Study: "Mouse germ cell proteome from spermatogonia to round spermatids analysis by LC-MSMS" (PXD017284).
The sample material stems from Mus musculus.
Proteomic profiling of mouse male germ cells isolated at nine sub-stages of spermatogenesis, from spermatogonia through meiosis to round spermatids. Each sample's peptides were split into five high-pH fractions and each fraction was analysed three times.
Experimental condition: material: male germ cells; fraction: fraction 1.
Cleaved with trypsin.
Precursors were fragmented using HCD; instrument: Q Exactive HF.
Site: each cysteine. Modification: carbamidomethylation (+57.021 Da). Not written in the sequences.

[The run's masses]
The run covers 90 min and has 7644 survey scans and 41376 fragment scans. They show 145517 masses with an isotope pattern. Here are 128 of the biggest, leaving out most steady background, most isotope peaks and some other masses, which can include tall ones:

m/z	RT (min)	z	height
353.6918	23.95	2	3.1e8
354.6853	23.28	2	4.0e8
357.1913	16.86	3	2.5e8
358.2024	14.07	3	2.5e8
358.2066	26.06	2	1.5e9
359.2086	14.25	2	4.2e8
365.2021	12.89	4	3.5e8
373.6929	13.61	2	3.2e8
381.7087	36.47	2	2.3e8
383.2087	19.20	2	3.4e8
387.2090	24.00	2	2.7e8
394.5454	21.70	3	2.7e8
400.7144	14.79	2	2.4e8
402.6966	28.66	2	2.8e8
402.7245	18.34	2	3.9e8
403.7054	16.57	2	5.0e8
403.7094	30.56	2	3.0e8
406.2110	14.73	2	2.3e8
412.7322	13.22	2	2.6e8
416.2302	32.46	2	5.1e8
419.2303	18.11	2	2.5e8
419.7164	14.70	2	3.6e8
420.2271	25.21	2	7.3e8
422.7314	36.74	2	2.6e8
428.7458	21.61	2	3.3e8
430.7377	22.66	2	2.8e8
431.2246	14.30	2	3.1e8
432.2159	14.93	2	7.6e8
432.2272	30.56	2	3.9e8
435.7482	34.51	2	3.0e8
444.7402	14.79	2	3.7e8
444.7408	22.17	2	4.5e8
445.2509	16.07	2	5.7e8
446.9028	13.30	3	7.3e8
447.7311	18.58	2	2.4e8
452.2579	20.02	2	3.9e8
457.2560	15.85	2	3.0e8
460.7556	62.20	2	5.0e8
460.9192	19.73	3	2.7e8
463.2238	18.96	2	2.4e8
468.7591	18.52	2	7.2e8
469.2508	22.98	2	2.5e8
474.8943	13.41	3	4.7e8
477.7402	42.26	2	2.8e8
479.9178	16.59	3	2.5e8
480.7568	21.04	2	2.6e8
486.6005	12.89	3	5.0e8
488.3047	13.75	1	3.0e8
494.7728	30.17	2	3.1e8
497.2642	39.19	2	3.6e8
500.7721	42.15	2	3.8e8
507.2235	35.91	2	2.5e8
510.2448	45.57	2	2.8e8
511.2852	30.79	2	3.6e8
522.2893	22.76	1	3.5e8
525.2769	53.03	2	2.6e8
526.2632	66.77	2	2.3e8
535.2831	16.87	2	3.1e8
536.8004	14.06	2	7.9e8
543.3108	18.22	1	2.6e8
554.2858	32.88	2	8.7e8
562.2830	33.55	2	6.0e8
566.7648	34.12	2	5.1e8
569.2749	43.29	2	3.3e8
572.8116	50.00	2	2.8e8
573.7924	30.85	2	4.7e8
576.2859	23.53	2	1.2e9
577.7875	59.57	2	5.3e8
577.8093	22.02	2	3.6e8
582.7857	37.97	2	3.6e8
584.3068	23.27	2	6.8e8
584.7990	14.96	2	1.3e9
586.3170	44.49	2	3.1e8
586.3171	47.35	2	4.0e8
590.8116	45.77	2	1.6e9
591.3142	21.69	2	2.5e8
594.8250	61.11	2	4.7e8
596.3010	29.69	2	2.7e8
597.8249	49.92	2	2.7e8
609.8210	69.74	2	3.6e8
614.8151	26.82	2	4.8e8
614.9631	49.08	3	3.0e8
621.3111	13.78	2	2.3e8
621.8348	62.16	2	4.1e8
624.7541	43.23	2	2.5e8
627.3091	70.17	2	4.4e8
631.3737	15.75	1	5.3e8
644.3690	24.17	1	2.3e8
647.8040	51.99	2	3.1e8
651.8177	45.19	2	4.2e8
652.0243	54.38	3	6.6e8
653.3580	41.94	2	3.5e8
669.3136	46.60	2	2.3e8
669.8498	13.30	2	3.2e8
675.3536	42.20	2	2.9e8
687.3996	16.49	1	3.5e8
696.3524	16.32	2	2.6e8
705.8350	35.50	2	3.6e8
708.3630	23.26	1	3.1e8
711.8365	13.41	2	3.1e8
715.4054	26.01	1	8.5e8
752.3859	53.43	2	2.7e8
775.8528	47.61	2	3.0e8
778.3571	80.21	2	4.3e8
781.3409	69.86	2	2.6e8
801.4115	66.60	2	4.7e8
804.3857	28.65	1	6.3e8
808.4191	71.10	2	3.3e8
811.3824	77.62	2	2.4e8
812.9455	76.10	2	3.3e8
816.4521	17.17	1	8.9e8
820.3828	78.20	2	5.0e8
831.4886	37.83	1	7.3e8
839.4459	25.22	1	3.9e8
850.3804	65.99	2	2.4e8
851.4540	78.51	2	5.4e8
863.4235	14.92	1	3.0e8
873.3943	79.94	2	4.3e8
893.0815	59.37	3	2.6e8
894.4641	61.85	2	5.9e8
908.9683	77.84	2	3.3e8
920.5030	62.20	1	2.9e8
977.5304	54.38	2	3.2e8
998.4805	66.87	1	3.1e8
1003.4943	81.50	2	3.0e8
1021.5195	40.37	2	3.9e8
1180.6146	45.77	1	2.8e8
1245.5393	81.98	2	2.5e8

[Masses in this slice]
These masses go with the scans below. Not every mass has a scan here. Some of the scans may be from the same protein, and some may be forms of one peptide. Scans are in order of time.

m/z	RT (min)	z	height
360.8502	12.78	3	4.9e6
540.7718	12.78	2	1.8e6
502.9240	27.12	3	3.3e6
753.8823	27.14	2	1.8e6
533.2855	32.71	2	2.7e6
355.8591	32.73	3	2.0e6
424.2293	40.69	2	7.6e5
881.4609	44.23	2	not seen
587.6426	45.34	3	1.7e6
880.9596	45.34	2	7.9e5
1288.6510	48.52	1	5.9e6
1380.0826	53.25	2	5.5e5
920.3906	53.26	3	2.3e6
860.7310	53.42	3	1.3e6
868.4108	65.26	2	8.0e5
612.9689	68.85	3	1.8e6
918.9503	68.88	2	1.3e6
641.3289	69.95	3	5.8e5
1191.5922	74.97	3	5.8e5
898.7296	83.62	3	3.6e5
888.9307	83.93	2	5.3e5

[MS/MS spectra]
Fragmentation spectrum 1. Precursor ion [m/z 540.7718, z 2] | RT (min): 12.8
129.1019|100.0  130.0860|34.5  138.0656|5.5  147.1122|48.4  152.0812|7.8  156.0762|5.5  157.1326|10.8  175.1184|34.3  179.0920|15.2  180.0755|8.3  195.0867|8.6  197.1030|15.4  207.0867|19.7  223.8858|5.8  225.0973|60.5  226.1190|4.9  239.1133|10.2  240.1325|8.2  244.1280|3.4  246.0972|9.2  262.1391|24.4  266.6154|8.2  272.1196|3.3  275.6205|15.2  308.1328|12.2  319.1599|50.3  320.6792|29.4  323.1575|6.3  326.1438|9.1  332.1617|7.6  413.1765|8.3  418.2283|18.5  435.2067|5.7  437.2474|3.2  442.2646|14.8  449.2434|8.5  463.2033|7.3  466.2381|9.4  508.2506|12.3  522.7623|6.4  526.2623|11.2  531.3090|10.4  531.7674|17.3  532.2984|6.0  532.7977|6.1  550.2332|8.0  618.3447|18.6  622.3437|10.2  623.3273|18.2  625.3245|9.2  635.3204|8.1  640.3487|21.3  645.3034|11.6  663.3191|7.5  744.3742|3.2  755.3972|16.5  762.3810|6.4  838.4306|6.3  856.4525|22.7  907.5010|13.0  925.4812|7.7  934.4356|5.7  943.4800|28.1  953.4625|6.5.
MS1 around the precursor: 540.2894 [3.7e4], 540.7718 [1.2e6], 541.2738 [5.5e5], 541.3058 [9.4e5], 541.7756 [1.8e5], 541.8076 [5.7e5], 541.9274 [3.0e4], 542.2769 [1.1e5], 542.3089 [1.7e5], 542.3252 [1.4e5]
Fragment annotation: 147.1122: y(1) +K, 262.1391: y(2) +D, 319.1599: y(3) +G, 418.2283: y(4) +V, 531.3090: y(5) +L, 618.3447: y(6) +S, 755.3972: y(7) +H, 856.4525: y(8) +T, 943.4800: y(9) +S, 225.0973: b(2) +HS, 326.1438: b(3) +T, 463.2033: b(4) +H, 550.2332: b(5) +S, 275.6205: b(5)^2+, 663.3191: b(6) +L, 332.1617: b(6)^2+, 762.3810: b(7) +V, 934.4356: b(9) +GD, 129.1019: y(1)-H2O, 130.0860: y(1)-NH3, 244.1280: y(2)-H2O, 838.4306: y(8)-H2O, 925.4812: y(9)-H2O, 207.0867: b(2)-H2O, 308.1328: b(3)-H2O, 266.6154: b(5)-H2O^2+, 645.3034: b(6)-H2O, 323.1575: b(6)-H2O^2+, 744.3742: b(7)-H2O, 197.1030: a(2), 435.2067: a(4), 635.3204: a(6), 531.7674: p-H2O^2+, 239.1133: int. TH, 413.1765: int. STHS, 437.2474: int. HSLV
Putative peptide: HSTHSLVGDK, secure, 99%

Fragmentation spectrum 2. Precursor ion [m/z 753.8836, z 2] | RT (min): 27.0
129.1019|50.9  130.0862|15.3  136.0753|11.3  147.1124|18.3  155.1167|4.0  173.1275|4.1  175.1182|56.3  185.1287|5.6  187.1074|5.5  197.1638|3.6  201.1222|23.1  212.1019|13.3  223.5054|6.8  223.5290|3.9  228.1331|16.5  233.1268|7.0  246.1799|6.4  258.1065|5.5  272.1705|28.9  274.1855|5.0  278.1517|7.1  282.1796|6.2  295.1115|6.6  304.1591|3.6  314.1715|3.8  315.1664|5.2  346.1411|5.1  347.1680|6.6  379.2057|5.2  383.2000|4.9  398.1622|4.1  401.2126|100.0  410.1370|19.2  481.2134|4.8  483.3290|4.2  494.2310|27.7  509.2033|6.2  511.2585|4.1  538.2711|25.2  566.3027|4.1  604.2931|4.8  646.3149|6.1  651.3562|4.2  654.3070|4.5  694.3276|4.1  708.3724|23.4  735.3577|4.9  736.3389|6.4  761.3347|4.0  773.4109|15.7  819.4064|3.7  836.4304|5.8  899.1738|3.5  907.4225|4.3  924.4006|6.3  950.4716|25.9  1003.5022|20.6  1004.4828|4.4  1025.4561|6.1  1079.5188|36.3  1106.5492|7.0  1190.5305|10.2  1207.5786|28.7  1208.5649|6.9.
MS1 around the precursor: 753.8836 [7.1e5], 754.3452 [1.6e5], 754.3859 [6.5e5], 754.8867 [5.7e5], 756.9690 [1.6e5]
Fragment annotation: 175.1182: y(1) +R, 304.1591: y(2) +E, 401.2126: y(3) +P, 538.2711: y(4) +H, 651.3562: y(5) +L, 708.3724: y(6) +G, 836.4304: y(7) +Q, 950.4716: y(8) +N, 1079.5188: y(9) +E, 1207.5786: y(10) +Q, 604.2931: y(10)^2+, 201.1222: b(2) +LS, 1106.5492: b(10), 383.2000: y(3)-H2O, 819.4064: y(7)-NH3, 282.1796: b(3)-H2O, 654.3070: b(6)-NH3, 173.1275: a(2), 187.1074: int. SV, 228.1331: int. VQ, 258.1065: int. QE, 315.1664: int. SVQ
Putative peptide: LSVQENQGLHPER, secure, 99%

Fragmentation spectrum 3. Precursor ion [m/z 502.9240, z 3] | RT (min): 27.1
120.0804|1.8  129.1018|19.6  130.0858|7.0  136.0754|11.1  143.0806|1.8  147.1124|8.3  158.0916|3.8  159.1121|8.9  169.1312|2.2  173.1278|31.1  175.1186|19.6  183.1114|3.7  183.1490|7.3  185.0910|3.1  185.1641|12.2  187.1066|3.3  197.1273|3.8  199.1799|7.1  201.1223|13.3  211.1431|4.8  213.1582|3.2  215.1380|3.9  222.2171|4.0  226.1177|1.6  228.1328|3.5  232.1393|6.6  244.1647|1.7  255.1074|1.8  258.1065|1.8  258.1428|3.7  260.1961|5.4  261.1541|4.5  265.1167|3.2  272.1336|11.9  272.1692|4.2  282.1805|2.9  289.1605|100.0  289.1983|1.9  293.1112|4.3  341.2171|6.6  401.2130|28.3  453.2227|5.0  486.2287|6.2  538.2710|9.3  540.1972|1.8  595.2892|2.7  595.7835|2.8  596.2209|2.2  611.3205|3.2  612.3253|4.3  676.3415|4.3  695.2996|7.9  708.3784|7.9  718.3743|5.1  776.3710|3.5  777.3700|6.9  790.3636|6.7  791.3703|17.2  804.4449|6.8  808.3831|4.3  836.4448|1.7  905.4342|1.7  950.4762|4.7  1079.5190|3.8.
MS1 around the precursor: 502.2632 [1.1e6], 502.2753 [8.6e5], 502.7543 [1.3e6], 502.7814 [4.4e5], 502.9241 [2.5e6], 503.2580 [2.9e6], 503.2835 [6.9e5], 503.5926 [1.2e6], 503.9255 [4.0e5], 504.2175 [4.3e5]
The same neutral mass as scan 2, at another charge and at about the same time. Recurring here: that scan's b(2), y(1), y(3), y(4), y(6), y(8) and y(9).
Fragment annotation: 175.1186: y(1) +R, 401.2130: y(3) +PE, 538.2710: y(4) +H, 708.3784: y(6) +GL, 950.4762: y(8) +NQ, 1079.5190: y(9) +E, 201.1223: b(2) +LS, 158.0916: y(1)-NH3, 595.2892: y(10)-H2O^2+, 595.7835: y(10)-NH3^2+, 183.1114: b(2)-H2O, 282.1805: b(3)-H2O, 173.1278: a(2)
Putative peptide: LSVQENQGLHPER, secure, 99%

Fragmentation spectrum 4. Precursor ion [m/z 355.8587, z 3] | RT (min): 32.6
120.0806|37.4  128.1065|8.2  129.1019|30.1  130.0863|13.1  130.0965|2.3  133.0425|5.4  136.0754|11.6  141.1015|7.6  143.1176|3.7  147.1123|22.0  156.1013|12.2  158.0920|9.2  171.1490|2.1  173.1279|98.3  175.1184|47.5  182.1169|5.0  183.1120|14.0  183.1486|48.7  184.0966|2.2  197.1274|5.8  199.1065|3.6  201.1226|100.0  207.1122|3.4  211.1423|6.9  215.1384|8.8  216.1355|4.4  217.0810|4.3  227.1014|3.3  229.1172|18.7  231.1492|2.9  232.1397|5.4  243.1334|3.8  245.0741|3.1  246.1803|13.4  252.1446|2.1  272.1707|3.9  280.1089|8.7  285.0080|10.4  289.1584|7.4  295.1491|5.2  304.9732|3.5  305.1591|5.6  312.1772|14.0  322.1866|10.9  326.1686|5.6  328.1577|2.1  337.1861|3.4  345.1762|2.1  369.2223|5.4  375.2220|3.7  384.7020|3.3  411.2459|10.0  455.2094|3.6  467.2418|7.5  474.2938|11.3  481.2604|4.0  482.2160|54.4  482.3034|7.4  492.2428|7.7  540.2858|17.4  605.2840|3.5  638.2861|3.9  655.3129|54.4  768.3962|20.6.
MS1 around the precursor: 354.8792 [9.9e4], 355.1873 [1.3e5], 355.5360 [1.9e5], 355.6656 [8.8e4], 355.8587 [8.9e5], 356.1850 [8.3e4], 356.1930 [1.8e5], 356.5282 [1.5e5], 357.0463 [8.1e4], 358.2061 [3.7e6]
Fragment annotation: 175.1184: y(1) +R, 312.1772: y(2) +H, 411.2459: y(3) +V, 540.2858: y(4) +E, 655.3129: y(5) +D, 328.1577: y(5)^2+, 768.3962: y(6) +I, 384.7020: y(6)^2+, 201.1226: b(2) +SL, 158.0920: y(1)-NH3, 295.1491: y(2)-NH3, 638.2861: y(5)-NH3, 481.2604: y(8)-NH3^2+, 183.1120: b(2)-H2O, 173.1279: a(2), 183.1486: int. LP-CO, 211.1423: int. LP, 217.0810: int. DE-CO, 229.1172: int. ID, 245.0741: int. DE, 326.1686: int. PID, 455.2094: int. PIDE
Putative peptide: SLPIDEVHR, secure, 99%
Probable second peptide in the scan: KSEFVVEVK (3+), giving 147.1123: y(1), 216.1355: b(2), 246.1803: y(2), 345.1762: b(3), 375.2220: y(3), 474.2938: y(4), 492.2428: b(4)

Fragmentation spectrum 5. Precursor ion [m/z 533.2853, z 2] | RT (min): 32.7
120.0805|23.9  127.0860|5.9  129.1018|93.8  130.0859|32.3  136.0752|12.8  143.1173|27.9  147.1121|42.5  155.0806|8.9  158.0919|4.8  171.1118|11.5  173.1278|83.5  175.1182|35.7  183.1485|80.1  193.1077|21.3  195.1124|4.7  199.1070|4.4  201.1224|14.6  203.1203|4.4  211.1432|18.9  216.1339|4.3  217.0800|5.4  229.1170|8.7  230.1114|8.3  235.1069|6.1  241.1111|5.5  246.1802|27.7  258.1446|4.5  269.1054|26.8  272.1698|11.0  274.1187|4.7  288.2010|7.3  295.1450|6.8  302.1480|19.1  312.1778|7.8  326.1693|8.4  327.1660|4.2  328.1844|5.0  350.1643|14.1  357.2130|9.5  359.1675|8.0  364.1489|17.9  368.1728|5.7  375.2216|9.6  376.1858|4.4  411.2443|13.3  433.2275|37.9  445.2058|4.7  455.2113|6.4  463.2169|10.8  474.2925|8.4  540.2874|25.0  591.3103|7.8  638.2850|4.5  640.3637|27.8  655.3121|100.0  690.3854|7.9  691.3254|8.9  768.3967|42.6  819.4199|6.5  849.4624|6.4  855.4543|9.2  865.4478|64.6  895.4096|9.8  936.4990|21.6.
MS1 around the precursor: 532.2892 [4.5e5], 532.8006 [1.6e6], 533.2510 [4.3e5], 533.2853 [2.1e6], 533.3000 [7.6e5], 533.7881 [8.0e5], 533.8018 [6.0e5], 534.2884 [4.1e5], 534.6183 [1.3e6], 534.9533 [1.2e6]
The same neutral mass as scan 4, at another charge and at about the same time. Recurring here: that scan's b(2), y(1), y(2), y(3), y(4), y(5) and y(6).
Fragment annotation: 175.1182: y(1) +R, 312.1778: y(2) +H, 411.2443: y(3) +V, 540.2874: y(4) +E, 655.3121: y(5) +D, 768.3967: y(6) +I, 865.4478: y(7) +P, 433.2275: y(7)^2+, 201.1224: b(2) +SL, 158.0919: y(1)-NH3, 638.2850: y(5)-NH3, 376.1858: y(6)-NH3^2+, 173.1278: a(2), 326.1693: int. PID, 455.2113: int. PIDE
Putative peptide: SLPIDEVHR, secure, 99%
Probable second peptide in the scan: KSEFVVEVK (2+), giving 147.1121: y(1), 216.1339: b(2), 246.1802: y(2), 375.2216: y(3), 474.2925: y(4), 591.3103: b(5), 819.4199: b(7), 849.4624: y(7), 936.4990: y(8)

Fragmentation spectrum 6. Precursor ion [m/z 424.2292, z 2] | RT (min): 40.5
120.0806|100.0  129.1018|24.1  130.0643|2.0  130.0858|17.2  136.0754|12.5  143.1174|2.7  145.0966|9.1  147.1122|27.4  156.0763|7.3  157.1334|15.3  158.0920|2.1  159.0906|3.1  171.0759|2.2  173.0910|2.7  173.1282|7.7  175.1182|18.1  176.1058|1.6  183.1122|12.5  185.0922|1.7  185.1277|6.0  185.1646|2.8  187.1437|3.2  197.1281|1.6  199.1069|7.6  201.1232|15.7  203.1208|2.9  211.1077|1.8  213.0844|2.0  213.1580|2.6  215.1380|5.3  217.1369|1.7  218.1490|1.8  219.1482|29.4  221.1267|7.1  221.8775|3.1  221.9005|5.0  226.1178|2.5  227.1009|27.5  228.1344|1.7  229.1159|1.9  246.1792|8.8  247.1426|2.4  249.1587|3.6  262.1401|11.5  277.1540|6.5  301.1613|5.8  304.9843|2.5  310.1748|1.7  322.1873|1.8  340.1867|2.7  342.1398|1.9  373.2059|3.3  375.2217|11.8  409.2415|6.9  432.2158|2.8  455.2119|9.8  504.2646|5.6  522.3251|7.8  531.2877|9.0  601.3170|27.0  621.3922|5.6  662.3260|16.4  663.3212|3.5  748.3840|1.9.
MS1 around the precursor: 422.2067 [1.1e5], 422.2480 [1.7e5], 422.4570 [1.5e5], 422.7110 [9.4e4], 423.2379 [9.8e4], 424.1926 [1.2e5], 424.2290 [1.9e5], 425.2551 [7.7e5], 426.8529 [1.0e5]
Fragment annotation: 147.1122: y(1) +K, 262.1401: y(2) +D, 375.2217: y(3) +I, 504.2646: y(4) +E, 601.3170: y(5) +P, 301.1613: y(5)^2+, 748.3840: y(6) +F, 247.1426: b(2) +VF, 129.1018: y(1)-H2O, 130.0858: y(1)-NH3, 219.1482: a(2), 199.1069: int. PE-CO, 201.1232: int. ID-CO, 227.1009: int. PE, 229.1159: int. ID, 340.1867: int. PEI, 455.2119: int. PEID, 120.0806: imm. F
Putative peptide: VFPEIDK, secure, 99%

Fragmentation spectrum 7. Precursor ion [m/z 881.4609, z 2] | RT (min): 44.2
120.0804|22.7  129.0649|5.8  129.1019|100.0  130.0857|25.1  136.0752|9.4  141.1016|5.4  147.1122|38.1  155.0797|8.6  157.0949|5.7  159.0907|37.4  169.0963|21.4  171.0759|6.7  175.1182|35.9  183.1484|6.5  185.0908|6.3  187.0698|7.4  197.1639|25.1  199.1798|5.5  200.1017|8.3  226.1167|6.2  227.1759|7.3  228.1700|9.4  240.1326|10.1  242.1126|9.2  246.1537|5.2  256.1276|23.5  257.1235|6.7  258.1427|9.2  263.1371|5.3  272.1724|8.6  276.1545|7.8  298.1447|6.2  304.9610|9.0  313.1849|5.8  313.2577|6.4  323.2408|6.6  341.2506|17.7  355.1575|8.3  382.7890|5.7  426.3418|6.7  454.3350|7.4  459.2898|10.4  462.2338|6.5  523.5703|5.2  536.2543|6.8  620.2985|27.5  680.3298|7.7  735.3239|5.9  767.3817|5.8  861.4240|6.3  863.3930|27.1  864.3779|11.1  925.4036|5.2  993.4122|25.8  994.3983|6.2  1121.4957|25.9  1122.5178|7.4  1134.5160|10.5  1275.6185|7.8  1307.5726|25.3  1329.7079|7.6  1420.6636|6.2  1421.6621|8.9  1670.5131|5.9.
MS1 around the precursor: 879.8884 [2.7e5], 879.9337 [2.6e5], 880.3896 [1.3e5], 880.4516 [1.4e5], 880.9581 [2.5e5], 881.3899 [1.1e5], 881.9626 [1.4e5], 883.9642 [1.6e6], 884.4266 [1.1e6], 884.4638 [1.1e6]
Fragment annotation: 147.1122: y(1) +K, 276.1545: y(2) +E, 462.2338: y(3) +W, 620.2985: y(5) +GT, 735.3239: y(6) +N[Deamidated], 864.3779: y(7) +E, 993.4122: y(8) +E, 1121.4957: y(9) +K, 1307.5726: y(10) +W, 1420.6636: y(11) +I, 767.3817: y(12)^2+ +I, 228.1700: b(2) +KV, 341.2506: b(3) +I, 454.3350: b(4) +I, 129.1019: y(1)-H2O, 130.0857: y(1)-NH3, 258.1427: y(2)-H2O, 323.2408: b(3)-H2O, 313.2577: a(3), 426.3418: a(4), 159.0907: imm. W, 1421.6621: y(11) isotope
Putative peptide: KVIIWKEEN[Deamidated]GTWEK at M+1, probable, 90%

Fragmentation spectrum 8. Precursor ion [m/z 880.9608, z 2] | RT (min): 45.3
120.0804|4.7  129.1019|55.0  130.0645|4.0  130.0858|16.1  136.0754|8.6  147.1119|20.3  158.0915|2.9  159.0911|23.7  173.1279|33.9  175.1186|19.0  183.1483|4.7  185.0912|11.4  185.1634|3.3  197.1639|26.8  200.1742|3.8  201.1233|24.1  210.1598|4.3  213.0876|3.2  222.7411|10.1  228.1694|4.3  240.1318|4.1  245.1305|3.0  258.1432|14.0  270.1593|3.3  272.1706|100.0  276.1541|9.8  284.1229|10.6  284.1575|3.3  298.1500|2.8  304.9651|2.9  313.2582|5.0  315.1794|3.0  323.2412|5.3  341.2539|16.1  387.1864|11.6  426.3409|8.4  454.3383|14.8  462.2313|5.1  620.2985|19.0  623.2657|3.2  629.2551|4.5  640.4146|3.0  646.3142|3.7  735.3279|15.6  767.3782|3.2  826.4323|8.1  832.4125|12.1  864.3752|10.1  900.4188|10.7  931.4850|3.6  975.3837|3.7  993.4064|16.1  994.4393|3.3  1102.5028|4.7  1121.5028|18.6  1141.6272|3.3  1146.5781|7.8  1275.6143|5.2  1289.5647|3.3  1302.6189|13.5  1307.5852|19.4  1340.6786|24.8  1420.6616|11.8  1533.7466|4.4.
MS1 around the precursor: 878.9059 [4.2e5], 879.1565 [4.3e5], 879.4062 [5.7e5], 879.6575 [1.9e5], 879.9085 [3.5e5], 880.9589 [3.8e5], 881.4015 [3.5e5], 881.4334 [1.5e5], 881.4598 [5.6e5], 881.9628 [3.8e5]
Fragment annotation: 147.1119: y(1) +K, 276.1541: y(2) +E, 462.2313: y(3) +W, 620.2985: y(5) +GT, 735.3279: y(6) +N[Deamidated], 864.3752: y(7) +E, 993.4064: y(8) +E, 1121.5028: y(9) +K, 1307.5852: y(10) +W, 1420.6616: y(11) +I, 1533.7466: y(12) +I, 767.3782: y(12)^2+, 228.1694: b(2) +KV, 341.2539: b(3) +I, 454.3383: b(4) +I, 640.4146: b(5) +W, 1141.6272: b(9), 129.1019: y(1)-H2O, 130.0858: y(1)-NH3, 258.1432: y(2)-H2O, 1289.5647: y(10)-H2O, 210.1598: b(2)-H2O, 323.2412: b(3)-H2O, 200.1742: a(2), 313.2582: a(3), 426.3409: a(4), 387.1864: int. KEE, 159.0911: imm. W
Putative peptide: KVIIWKEEN[Deamidated]GTWEK, secure, 99%

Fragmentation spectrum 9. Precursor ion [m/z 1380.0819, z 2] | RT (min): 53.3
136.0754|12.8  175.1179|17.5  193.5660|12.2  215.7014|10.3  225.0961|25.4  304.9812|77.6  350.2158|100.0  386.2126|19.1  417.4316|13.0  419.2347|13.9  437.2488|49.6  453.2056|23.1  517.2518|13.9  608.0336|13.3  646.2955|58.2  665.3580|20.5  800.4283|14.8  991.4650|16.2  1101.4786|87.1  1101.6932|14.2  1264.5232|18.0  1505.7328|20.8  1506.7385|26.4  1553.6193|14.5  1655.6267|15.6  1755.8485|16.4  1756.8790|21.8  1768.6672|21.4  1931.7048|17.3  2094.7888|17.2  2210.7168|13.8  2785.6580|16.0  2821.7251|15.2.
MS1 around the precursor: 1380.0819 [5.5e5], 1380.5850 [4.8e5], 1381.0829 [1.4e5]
Fragment annotation: 175.1179: y(1) +R, 386.2126: y(3) +PN, 517.2518: y(4) +M, 646.2955: y(5) +E, 1264.5232: y(10), 1768.6672: y(14), 2094.7888: y(16) +YY, 350.2158: b(3) +IVH, 437.2488: b(4) +S, 665.3580: b(6) +LD, 419.2347: b(4)-H2O, 225.0961: int. HS, 453.2056: int. HSLD, 136.0754: imm. Y
Putative peptide: IVHSLDYYNTCEYPNEDEMPNR, secure, 99%

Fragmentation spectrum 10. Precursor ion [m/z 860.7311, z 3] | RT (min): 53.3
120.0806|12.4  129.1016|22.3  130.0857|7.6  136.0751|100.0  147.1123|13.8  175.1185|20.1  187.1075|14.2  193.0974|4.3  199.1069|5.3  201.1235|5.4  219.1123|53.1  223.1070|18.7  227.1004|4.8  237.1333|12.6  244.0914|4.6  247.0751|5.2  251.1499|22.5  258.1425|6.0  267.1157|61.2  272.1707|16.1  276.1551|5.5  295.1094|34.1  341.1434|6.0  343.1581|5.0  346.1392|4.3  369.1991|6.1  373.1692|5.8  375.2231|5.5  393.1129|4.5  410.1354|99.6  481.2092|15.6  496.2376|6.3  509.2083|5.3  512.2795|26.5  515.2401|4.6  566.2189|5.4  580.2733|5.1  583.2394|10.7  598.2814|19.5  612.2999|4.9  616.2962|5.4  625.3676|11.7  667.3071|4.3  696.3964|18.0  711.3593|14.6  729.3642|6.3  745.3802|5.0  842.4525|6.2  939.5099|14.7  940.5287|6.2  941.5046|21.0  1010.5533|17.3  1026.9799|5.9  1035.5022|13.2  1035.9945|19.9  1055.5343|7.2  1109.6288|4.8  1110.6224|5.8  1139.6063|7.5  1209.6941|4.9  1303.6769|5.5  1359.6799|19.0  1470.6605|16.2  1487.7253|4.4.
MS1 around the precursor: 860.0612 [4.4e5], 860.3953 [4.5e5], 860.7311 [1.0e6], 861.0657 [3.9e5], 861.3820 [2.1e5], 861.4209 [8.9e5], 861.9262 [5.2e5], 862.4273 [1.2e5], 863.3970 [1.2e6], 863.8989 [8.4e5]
Fragment annotation: 147.1123: y(1) +K, 276.1551: y(2) +E, 375.2231: y(3) +V, 512.2795: y(4) +H, 625.3676: y(5) +L, 696.3964: y(6) +A, 939.5099: y(9) +GSV, 1010.5533: y(10) +A, 1139.6063: y(11) +E, 1359.6799: y(13) +GY, 1487.7253: y(14) +Q, 1035.5022: y(19)^2+, 295.1094: b(2) +YM, 410.1354: b(3) +D, 509.2083: b(4) +V, 129.1016: y(1)-H2O, 130.0857: y(1)-NH3, 258.1425: y(2)-H2O, 1026.9799: y(19)-NH3^2+, 267.1157: a(2), 481.2092: a(4), 187.1075: int. SV, 199.1069: int. PE-CO, 227.1004: int. PE, 237.1333: int. HV, 244.0914: int. EN, 247.0751: int. MD, 251.1499: int. LH, 341.1434: int. PEN, 346.1392: int. MDV, 583.2394: int. PENNQ, 136.0751: imm. Y
Putative peptide: YMDVPENNQQGYEAGSVALHVEK at M+2, secure, 98%

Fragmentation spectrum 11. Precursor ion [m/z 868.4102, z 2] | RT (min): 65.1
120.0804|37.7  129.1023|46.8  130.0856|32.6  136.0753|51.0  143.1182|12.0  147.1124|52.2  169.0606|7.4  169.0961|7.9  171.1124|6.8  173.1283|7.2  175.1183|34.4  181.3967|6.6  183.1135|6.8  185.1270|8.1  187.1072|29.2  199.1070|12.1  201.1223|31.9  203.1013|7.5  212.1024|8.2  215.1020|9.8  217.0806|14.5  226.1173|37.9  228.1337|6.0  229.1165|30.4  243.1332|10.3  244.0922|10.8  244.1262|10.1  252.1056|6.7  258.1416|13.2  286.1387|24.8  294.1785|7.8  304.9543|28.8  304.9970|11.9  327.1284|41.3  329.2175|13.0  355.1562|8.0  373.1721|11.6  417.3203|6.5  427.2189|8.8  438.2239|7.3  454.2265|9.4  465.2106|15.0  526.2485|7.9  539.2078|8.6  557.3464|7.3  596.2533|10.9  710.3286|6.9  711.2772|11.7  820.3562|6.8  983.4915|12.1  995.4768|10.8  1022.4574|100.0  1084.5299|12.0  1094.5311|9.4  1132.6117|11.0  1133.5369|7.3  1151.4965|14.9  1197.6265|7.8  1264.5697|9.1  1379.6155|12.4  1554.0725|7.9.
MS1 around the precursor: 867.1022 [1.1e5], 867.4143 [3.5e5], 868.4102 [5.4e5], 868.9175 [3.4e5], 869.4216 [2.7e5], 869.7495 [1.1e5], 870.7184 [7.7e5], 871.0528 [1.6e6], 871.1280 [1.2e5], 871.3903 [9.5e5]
Fragment annotation: 147.1124: y(1) +K, 465.2106: y(4) +SCA, 596.2533: y(5) +M, 711.2772: y(6) +D, 1022.4574: y(9) +PTI, 1151.4965: y(10) +E, 1264.5697: y(11) +L, 1379.6155: y(12) +D, 187.1072: b(2) +VS, 244.1262: b(3) +G, 129.1023: y(1)-H2O, 130.0856: y(1)-NH3, 201.1223: y(2)-NH3, 169.0961: b(2)-H2O, 226.1173: b(3)-H2O, 454.2265: b(5)-H2O, 258.1416: int. SGI, 286.1387: int. GID, 373.1721: int. SGID, 427.2189: int. PTID
Putative peptide: VSGIDLEPTIDMSCAK, secure, 99%

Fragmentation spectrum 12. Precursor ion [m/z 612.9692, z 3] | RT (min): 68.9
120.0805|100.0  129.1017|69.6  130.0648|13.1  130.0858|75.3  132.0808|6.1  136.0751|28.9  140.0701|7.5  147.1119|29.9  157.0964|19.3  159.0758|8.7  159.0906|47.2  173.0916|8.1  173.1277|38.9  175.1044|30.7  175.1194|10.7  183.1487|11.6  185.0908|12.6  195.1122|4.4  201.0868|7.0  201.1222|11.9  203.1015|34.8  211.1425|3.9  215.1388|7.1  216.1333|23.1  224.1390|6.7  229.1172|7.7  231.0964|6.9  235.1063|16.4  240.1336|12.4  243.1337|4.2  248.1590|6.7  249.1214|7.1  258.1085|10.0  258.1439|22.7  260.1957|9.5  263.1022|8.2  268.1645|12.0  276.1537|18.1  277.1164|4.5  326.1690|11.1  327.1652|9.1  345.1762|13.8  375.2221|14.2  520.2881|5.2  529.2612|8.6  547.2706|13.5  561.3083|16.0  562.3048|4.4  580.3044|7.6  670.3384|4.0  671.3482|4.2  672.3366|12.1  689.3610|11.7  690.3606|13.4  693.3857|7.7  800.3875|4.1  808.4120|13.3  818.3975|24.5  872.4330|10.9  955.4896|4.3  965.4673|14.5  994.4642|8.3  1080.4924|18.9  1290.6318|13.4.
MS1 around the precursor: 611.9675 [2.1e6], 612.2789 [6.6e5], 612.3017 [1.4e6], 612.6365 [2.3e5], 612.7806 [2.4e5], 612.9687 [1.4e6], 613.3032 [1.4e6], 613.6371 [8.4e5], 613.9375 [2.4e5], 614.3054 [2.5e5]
Fragment annotation: 147.1119: y(1) +K, 276.1537: y(2) +E, 375.2221: y(3) +V, 689.3610: y(5) +QW, 818.3975: y(6) +E, 965.4673: y(7) +F, 1080.4924: y(8) +D, 1290.6318: y(10) +PL, 203.1015: b(2) +TT, 547.2706: b(5) +SKE, 872.4330: b(8) +PLD, 129.1017: y(1)-H2O, 130.0858: y(1)-NH3, 258.1439: y(2)-H2O, 671.3482: y(5)-H2O, 672.3366: y(5)-NH3, 800.3875: y(6)-H2O, 185.0908: b(2)-H2O, 529.2612: b(5)-H2O, 175.1044: a(2), 183.1487: int. PL-CO, 201.1222: int. LD-CO, 211.1425: int. PL, 216.1333: int. SK, 229.1172: int. LD, 235.1063: int. DF-CO, 249.1214: int. FE-CO, 258.1085: int. EQ, 263.1022: int. DF, 277.1164: int. FE, 326.1690: int. PLD, 327.1652: int. SKE-H2O, 345.1762: int. SKE, 120.0805: imm. F, 159.0906: imm. W
Putative peptide: TTSKEPLDFEQWVEK, secure, 99%

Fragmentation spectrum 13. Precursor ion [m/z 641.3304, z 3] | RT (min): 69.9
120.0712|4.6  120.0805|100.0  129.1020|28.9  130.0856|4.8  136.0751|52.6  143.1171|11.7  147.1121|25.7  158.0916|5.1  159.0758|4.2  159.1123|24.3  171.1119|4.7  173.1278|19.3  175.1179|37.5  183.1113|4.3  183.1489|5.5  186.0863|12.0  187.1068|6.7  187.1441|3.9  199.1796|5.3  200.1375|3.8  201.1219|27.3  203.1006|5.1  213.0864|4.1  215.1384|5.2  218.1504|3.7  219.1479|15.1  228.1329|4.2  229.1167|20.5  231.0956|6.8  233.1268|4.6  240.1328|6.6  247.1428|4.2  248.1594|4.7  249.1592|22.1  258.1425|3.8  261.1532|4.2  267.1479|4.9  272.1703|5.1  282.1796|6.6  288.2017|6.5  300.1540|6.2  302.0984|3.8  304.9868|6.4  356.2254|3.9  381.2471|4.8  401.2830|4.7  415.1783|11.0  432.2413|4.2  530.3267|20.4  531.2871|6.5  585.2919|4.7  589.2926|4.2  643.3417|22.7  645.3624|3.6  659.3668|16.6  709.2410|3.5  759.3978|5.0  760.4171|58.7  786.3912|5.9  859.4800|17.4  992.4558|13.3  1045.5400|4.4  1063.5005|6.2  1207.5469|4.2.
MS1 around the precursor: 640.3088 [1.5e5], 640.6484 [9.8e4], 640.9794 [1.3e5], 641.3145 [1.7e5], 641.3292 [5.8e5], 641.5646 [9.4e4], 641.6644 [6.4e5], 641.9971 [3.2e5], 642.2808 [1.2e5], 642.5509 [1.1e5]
Fragment annotation: 175.1179: y(1) +R, 288.2017: y(2) +L, 401.2830: y(3) +I, 530.3267: y(4) +E, 659.3668: y(5) +E, 760.4171: y(6) +T, 859.4800: y(7) +V, 1045.5400: y(9) +DA, 356.2254: b(3) +KQV, 643.3417: b(6) +SAE, 992.4558: b(9) +FSD, 1063.5005: b(10) +A, 158.0916: y(1)-NH3, 240.1328: b(2)-NH3, 120.0805: b(2)-H2O^2+, 143.1171: int. AV-CO, 159.0758: int. SA, 159.1123: int. VS-CO, 171.1119: int. AV, 173.1278: int. VT-CO, 183.1113: int. VT-H2O, 187.1068: int. VS, 200.1375: int. QV-CO, 201.1219: int. VT, 203.1006: int. TE-CO, 213.0864: int. TE-H2O, 228.1329: int. QV, 231.0956: int. TE, 258.1425: int. VSA
Putative peptide: KQVSAEFSDAVTEEILR, secure, 99%

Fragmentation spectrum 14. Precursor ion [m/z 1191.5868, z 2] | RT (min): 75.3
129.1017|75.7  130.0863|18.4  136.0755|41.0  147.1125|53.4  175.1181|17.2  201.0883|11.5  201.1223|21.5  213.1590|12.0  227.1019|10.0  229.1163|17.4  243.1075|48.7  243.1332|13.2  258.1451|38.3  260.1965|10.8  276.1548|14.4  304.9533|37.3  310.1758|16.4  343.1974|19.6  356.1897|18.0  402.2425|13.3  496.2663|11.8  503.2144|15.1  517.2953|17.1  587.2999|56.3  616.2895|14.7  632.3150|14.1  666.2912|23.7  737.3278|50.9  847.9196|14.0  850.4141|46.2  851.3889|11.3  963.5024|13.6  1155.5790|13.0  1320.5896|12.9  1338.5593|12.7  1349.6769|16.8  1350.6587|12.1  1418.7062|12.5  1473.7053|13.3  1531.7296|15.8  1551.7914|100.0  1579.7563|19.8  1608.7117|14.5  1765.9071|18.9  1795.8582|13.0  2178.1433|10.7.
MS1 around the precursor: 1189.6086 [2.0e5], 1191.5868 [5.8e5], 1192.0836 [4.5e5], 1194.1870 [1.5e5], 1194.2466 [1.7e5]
Fragment annotation: 147.1125: y(1) +K, 276.1548: y(2) +E, 666.2912: y(6), 737.3278: y(7) +A, 850.4141: y(8) +L, 963.5024: y(9) +I, 1349.6769: y(13), 1579.7563: y(15) +TE, 343.1974: b(3) +KVD, 129.1017: y(1)-H2O, 130.0863: y(1)-NH3, 258.1451: y(2)-H2O, 587.2999: y(11)-H2O^2+
Putative peptide: KVDLCSVTEGTEVILATSSDEK at M+1, probable, 90%

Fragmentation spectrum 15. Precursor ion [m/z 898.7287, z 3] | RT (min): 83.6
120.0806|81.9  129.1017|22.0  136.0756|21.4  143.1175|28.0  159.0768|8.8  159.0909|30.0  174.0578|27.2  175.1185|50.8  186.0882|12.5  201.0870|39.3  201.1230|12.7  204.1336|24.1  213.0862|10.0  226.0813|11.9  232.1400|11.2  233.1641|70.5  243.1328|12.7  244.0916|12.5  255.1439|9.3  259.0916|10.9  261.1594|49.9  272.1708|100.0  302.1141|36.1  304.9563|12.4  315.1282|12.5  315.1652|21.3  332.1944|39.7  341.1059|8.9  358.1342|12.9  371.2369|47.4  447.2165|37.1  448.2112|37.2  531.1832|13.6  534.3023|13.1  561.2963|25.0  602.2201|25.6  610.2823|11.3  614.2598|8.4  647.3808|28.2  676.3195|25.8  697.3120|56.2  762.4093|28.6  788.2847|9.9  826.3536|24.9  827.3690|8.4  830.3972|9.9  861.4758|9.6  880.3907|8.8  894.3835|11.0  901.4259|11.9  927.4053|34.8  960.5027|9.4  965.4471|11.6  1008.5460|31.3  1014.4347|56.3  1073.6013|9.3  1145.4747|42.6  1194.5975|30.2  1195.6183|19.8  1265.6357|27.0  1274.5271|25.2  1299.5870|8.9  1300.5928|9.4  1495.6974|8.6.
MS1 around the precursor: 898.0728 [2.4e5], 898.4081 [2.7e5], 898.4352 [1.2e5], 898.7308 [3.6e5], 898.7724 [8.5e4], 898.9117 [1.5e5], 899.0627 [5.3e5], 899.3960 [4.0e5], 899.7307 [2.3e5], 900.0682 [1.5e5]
Fragment annotation: 204.1336: y(2) +GK, 447.2165: y(4) +DQ, 610.2823: y(5) +Y, 697.3120: y(6) +S, 826.3536: y(7) +E, 927.4053: y(8) +T, 1014.4347: y(9) +S, 1145.4747: y(10) +M, 1274.5271: y(11) +E, 261.1594: b(2) +LF, 332.1944: b(3) +A, 880.3907: b(8), 129.1017: y(1)-H2O, 315.1652: y(3)-NH3, 233.1641: a(2), 315.1282: int. ENA, 120.0806: imm. F, 136.0756: imm. Y
Putative peptide: LFASDMQSLLENAEMSTESYDQGK, secure, 99%

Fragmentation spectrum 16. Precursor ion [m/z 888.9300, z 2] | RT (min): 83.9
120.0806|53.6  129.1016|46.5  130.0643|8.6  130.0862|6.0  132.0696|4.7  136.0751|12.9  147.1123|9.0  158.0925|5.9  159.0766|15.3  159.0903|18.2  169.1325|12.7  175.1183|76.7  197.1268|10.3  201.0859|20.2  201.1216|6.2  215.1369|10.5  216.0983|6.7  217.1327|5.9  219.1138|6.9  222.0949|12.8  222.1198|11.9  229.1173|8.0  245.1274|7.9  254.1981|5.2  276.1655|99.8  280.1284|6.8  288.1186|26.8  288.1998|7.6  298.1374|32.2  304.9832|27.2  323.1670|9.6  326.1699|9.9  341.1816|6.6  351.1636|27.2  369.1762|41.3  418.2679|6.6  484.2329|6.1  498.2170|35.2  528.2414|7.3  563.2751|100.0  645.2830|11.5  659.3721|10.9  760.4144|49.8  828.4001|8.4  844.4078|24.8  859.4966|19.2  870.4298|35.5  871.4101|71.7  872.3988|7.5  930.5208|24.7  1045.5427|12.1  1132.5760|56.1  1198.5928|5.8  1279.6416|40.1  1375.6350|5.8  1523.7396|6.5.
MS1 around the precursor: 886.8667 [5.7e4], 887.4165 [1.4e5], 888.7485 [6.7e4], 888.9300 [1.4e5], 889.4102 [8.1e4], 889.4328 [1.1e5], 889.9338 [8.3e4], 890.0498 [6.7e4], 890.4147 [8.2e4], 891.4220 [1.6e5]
Against scan 13, this peptide measures about 145.12 Da lighter. The peaks in common include that scan's y(1), y(2), y(5), y(6) and y(9). Shifted by that mass: that scan's b(6) to 498.2170 (b(5) here).
Fragment annotation: 175.1183: y(1) +R, 288.1998: y(2) +L, 659.3721: y(5) +EEI, 760.4144: y(6) +T, 930.5208: y(8) +AV, 1045.5427: y(9) +D, 1132.5760: y(10) +S, 1279.6416: y(11) +F, 298.1374: b(3) +[Gln->pyro-Glu]-QVS, 369.1762: b(4) +A, 498.2170: b(5) +E, 645.2830: b(6) +F, 158.0925: y(1)-NH3, 280.1284: b(3)-H2O, 351.1636: b(4)-H2O, 341.1816: a(4), 159.0766: int. SA, 201.0859: int. AE, 201.1216: int. VT, 288.1186: int. SAE, 120.0806: imm. F
Putative peptide: [Gln->pyro-Glu]-QVSAEFSDAVTEEILR, secure, 99%

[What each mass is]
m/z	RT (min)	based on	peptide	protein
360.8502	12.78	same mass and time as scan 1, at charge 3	HSTHSLVGDK	Thnsl1
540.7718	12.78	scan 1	HSTHSLVGDK	Thnsl1
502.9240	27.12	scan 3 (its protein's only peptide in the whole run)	LSVQENQGLHPER	Wdr73 (rests on one peptide)
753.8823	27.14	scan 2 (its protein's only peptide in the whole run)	LSVQENQGLHPER	Wdr73 (rests on one peptide)
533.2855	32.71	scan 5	SLPIDEVHR	Polr1e
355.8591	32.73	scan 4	SLPIDEVHR	Polr1e
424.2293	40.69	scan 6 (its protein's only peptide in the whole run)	VFPEIDK	Dus1l (rests on one peptide)
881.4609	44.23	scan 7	KVIIWKEEN[Deamidated]GTWEK at M+1	Sec13
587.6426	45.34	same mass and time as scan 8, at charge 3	KVIIWKEEN[Deamidated]GTWEK	Sec13
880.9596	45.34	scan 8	KVIIWKEEN[Deamidated]GTWEK	Sec13
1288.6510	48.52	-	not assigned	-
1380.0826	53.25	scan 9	IVHSLDYYNTCEYPNEDEMPNR	Srrt
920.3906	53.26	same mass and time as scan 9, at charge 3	IVHSLDYYNTCEYPNEDEMPNR	Srrt
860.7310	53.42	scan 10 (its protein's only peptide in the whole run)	YMDVPENNQQGYEAGSVALHVEK at M+2	Dpp9 (rests on one peptide)
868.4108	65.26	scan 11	VSGIDLEPTIDMSCAK	Ogfod1
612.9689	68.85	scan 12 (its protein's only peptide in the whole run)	TTSKEPLDFEQWVEK	Ift25 (rests on one peptide)
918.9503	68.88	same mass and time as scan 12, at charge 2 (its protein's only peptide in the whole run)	TTSKEPLDFEQWVEK	Ift25 (rests on one peptide)
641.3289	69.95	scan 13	KQVSAEFSDAVTEEILR	Ogfod1
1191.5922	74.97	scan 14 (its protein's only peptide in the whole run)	KVDLCSVTEGTEVILATSSDEK at M+1	Ift25 (rests on one peptide)
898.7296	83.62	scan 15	LFASDMQSLLENAEMSTESYDQGK	Gnl2
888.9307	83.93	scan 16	[Gln->pyro-Glu]-QVSAEFSDAVTEEILR	Ogfod1

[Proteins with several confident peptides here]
- Scans 11, 13 and 16: 3 peptides of Prolyl 3-hydroxylase OGFOD1 (Ogfod1, Q3U0K8). These scans cover residues 20-36 and 130-145 of its 545 residues.
- Scans 12 and 14: 2 peptides of Intraflagellar transport protein 25 homolog (Ift25, Q9D6H2). These scans cover residues 3-24 and 77-91 of its 143 residues.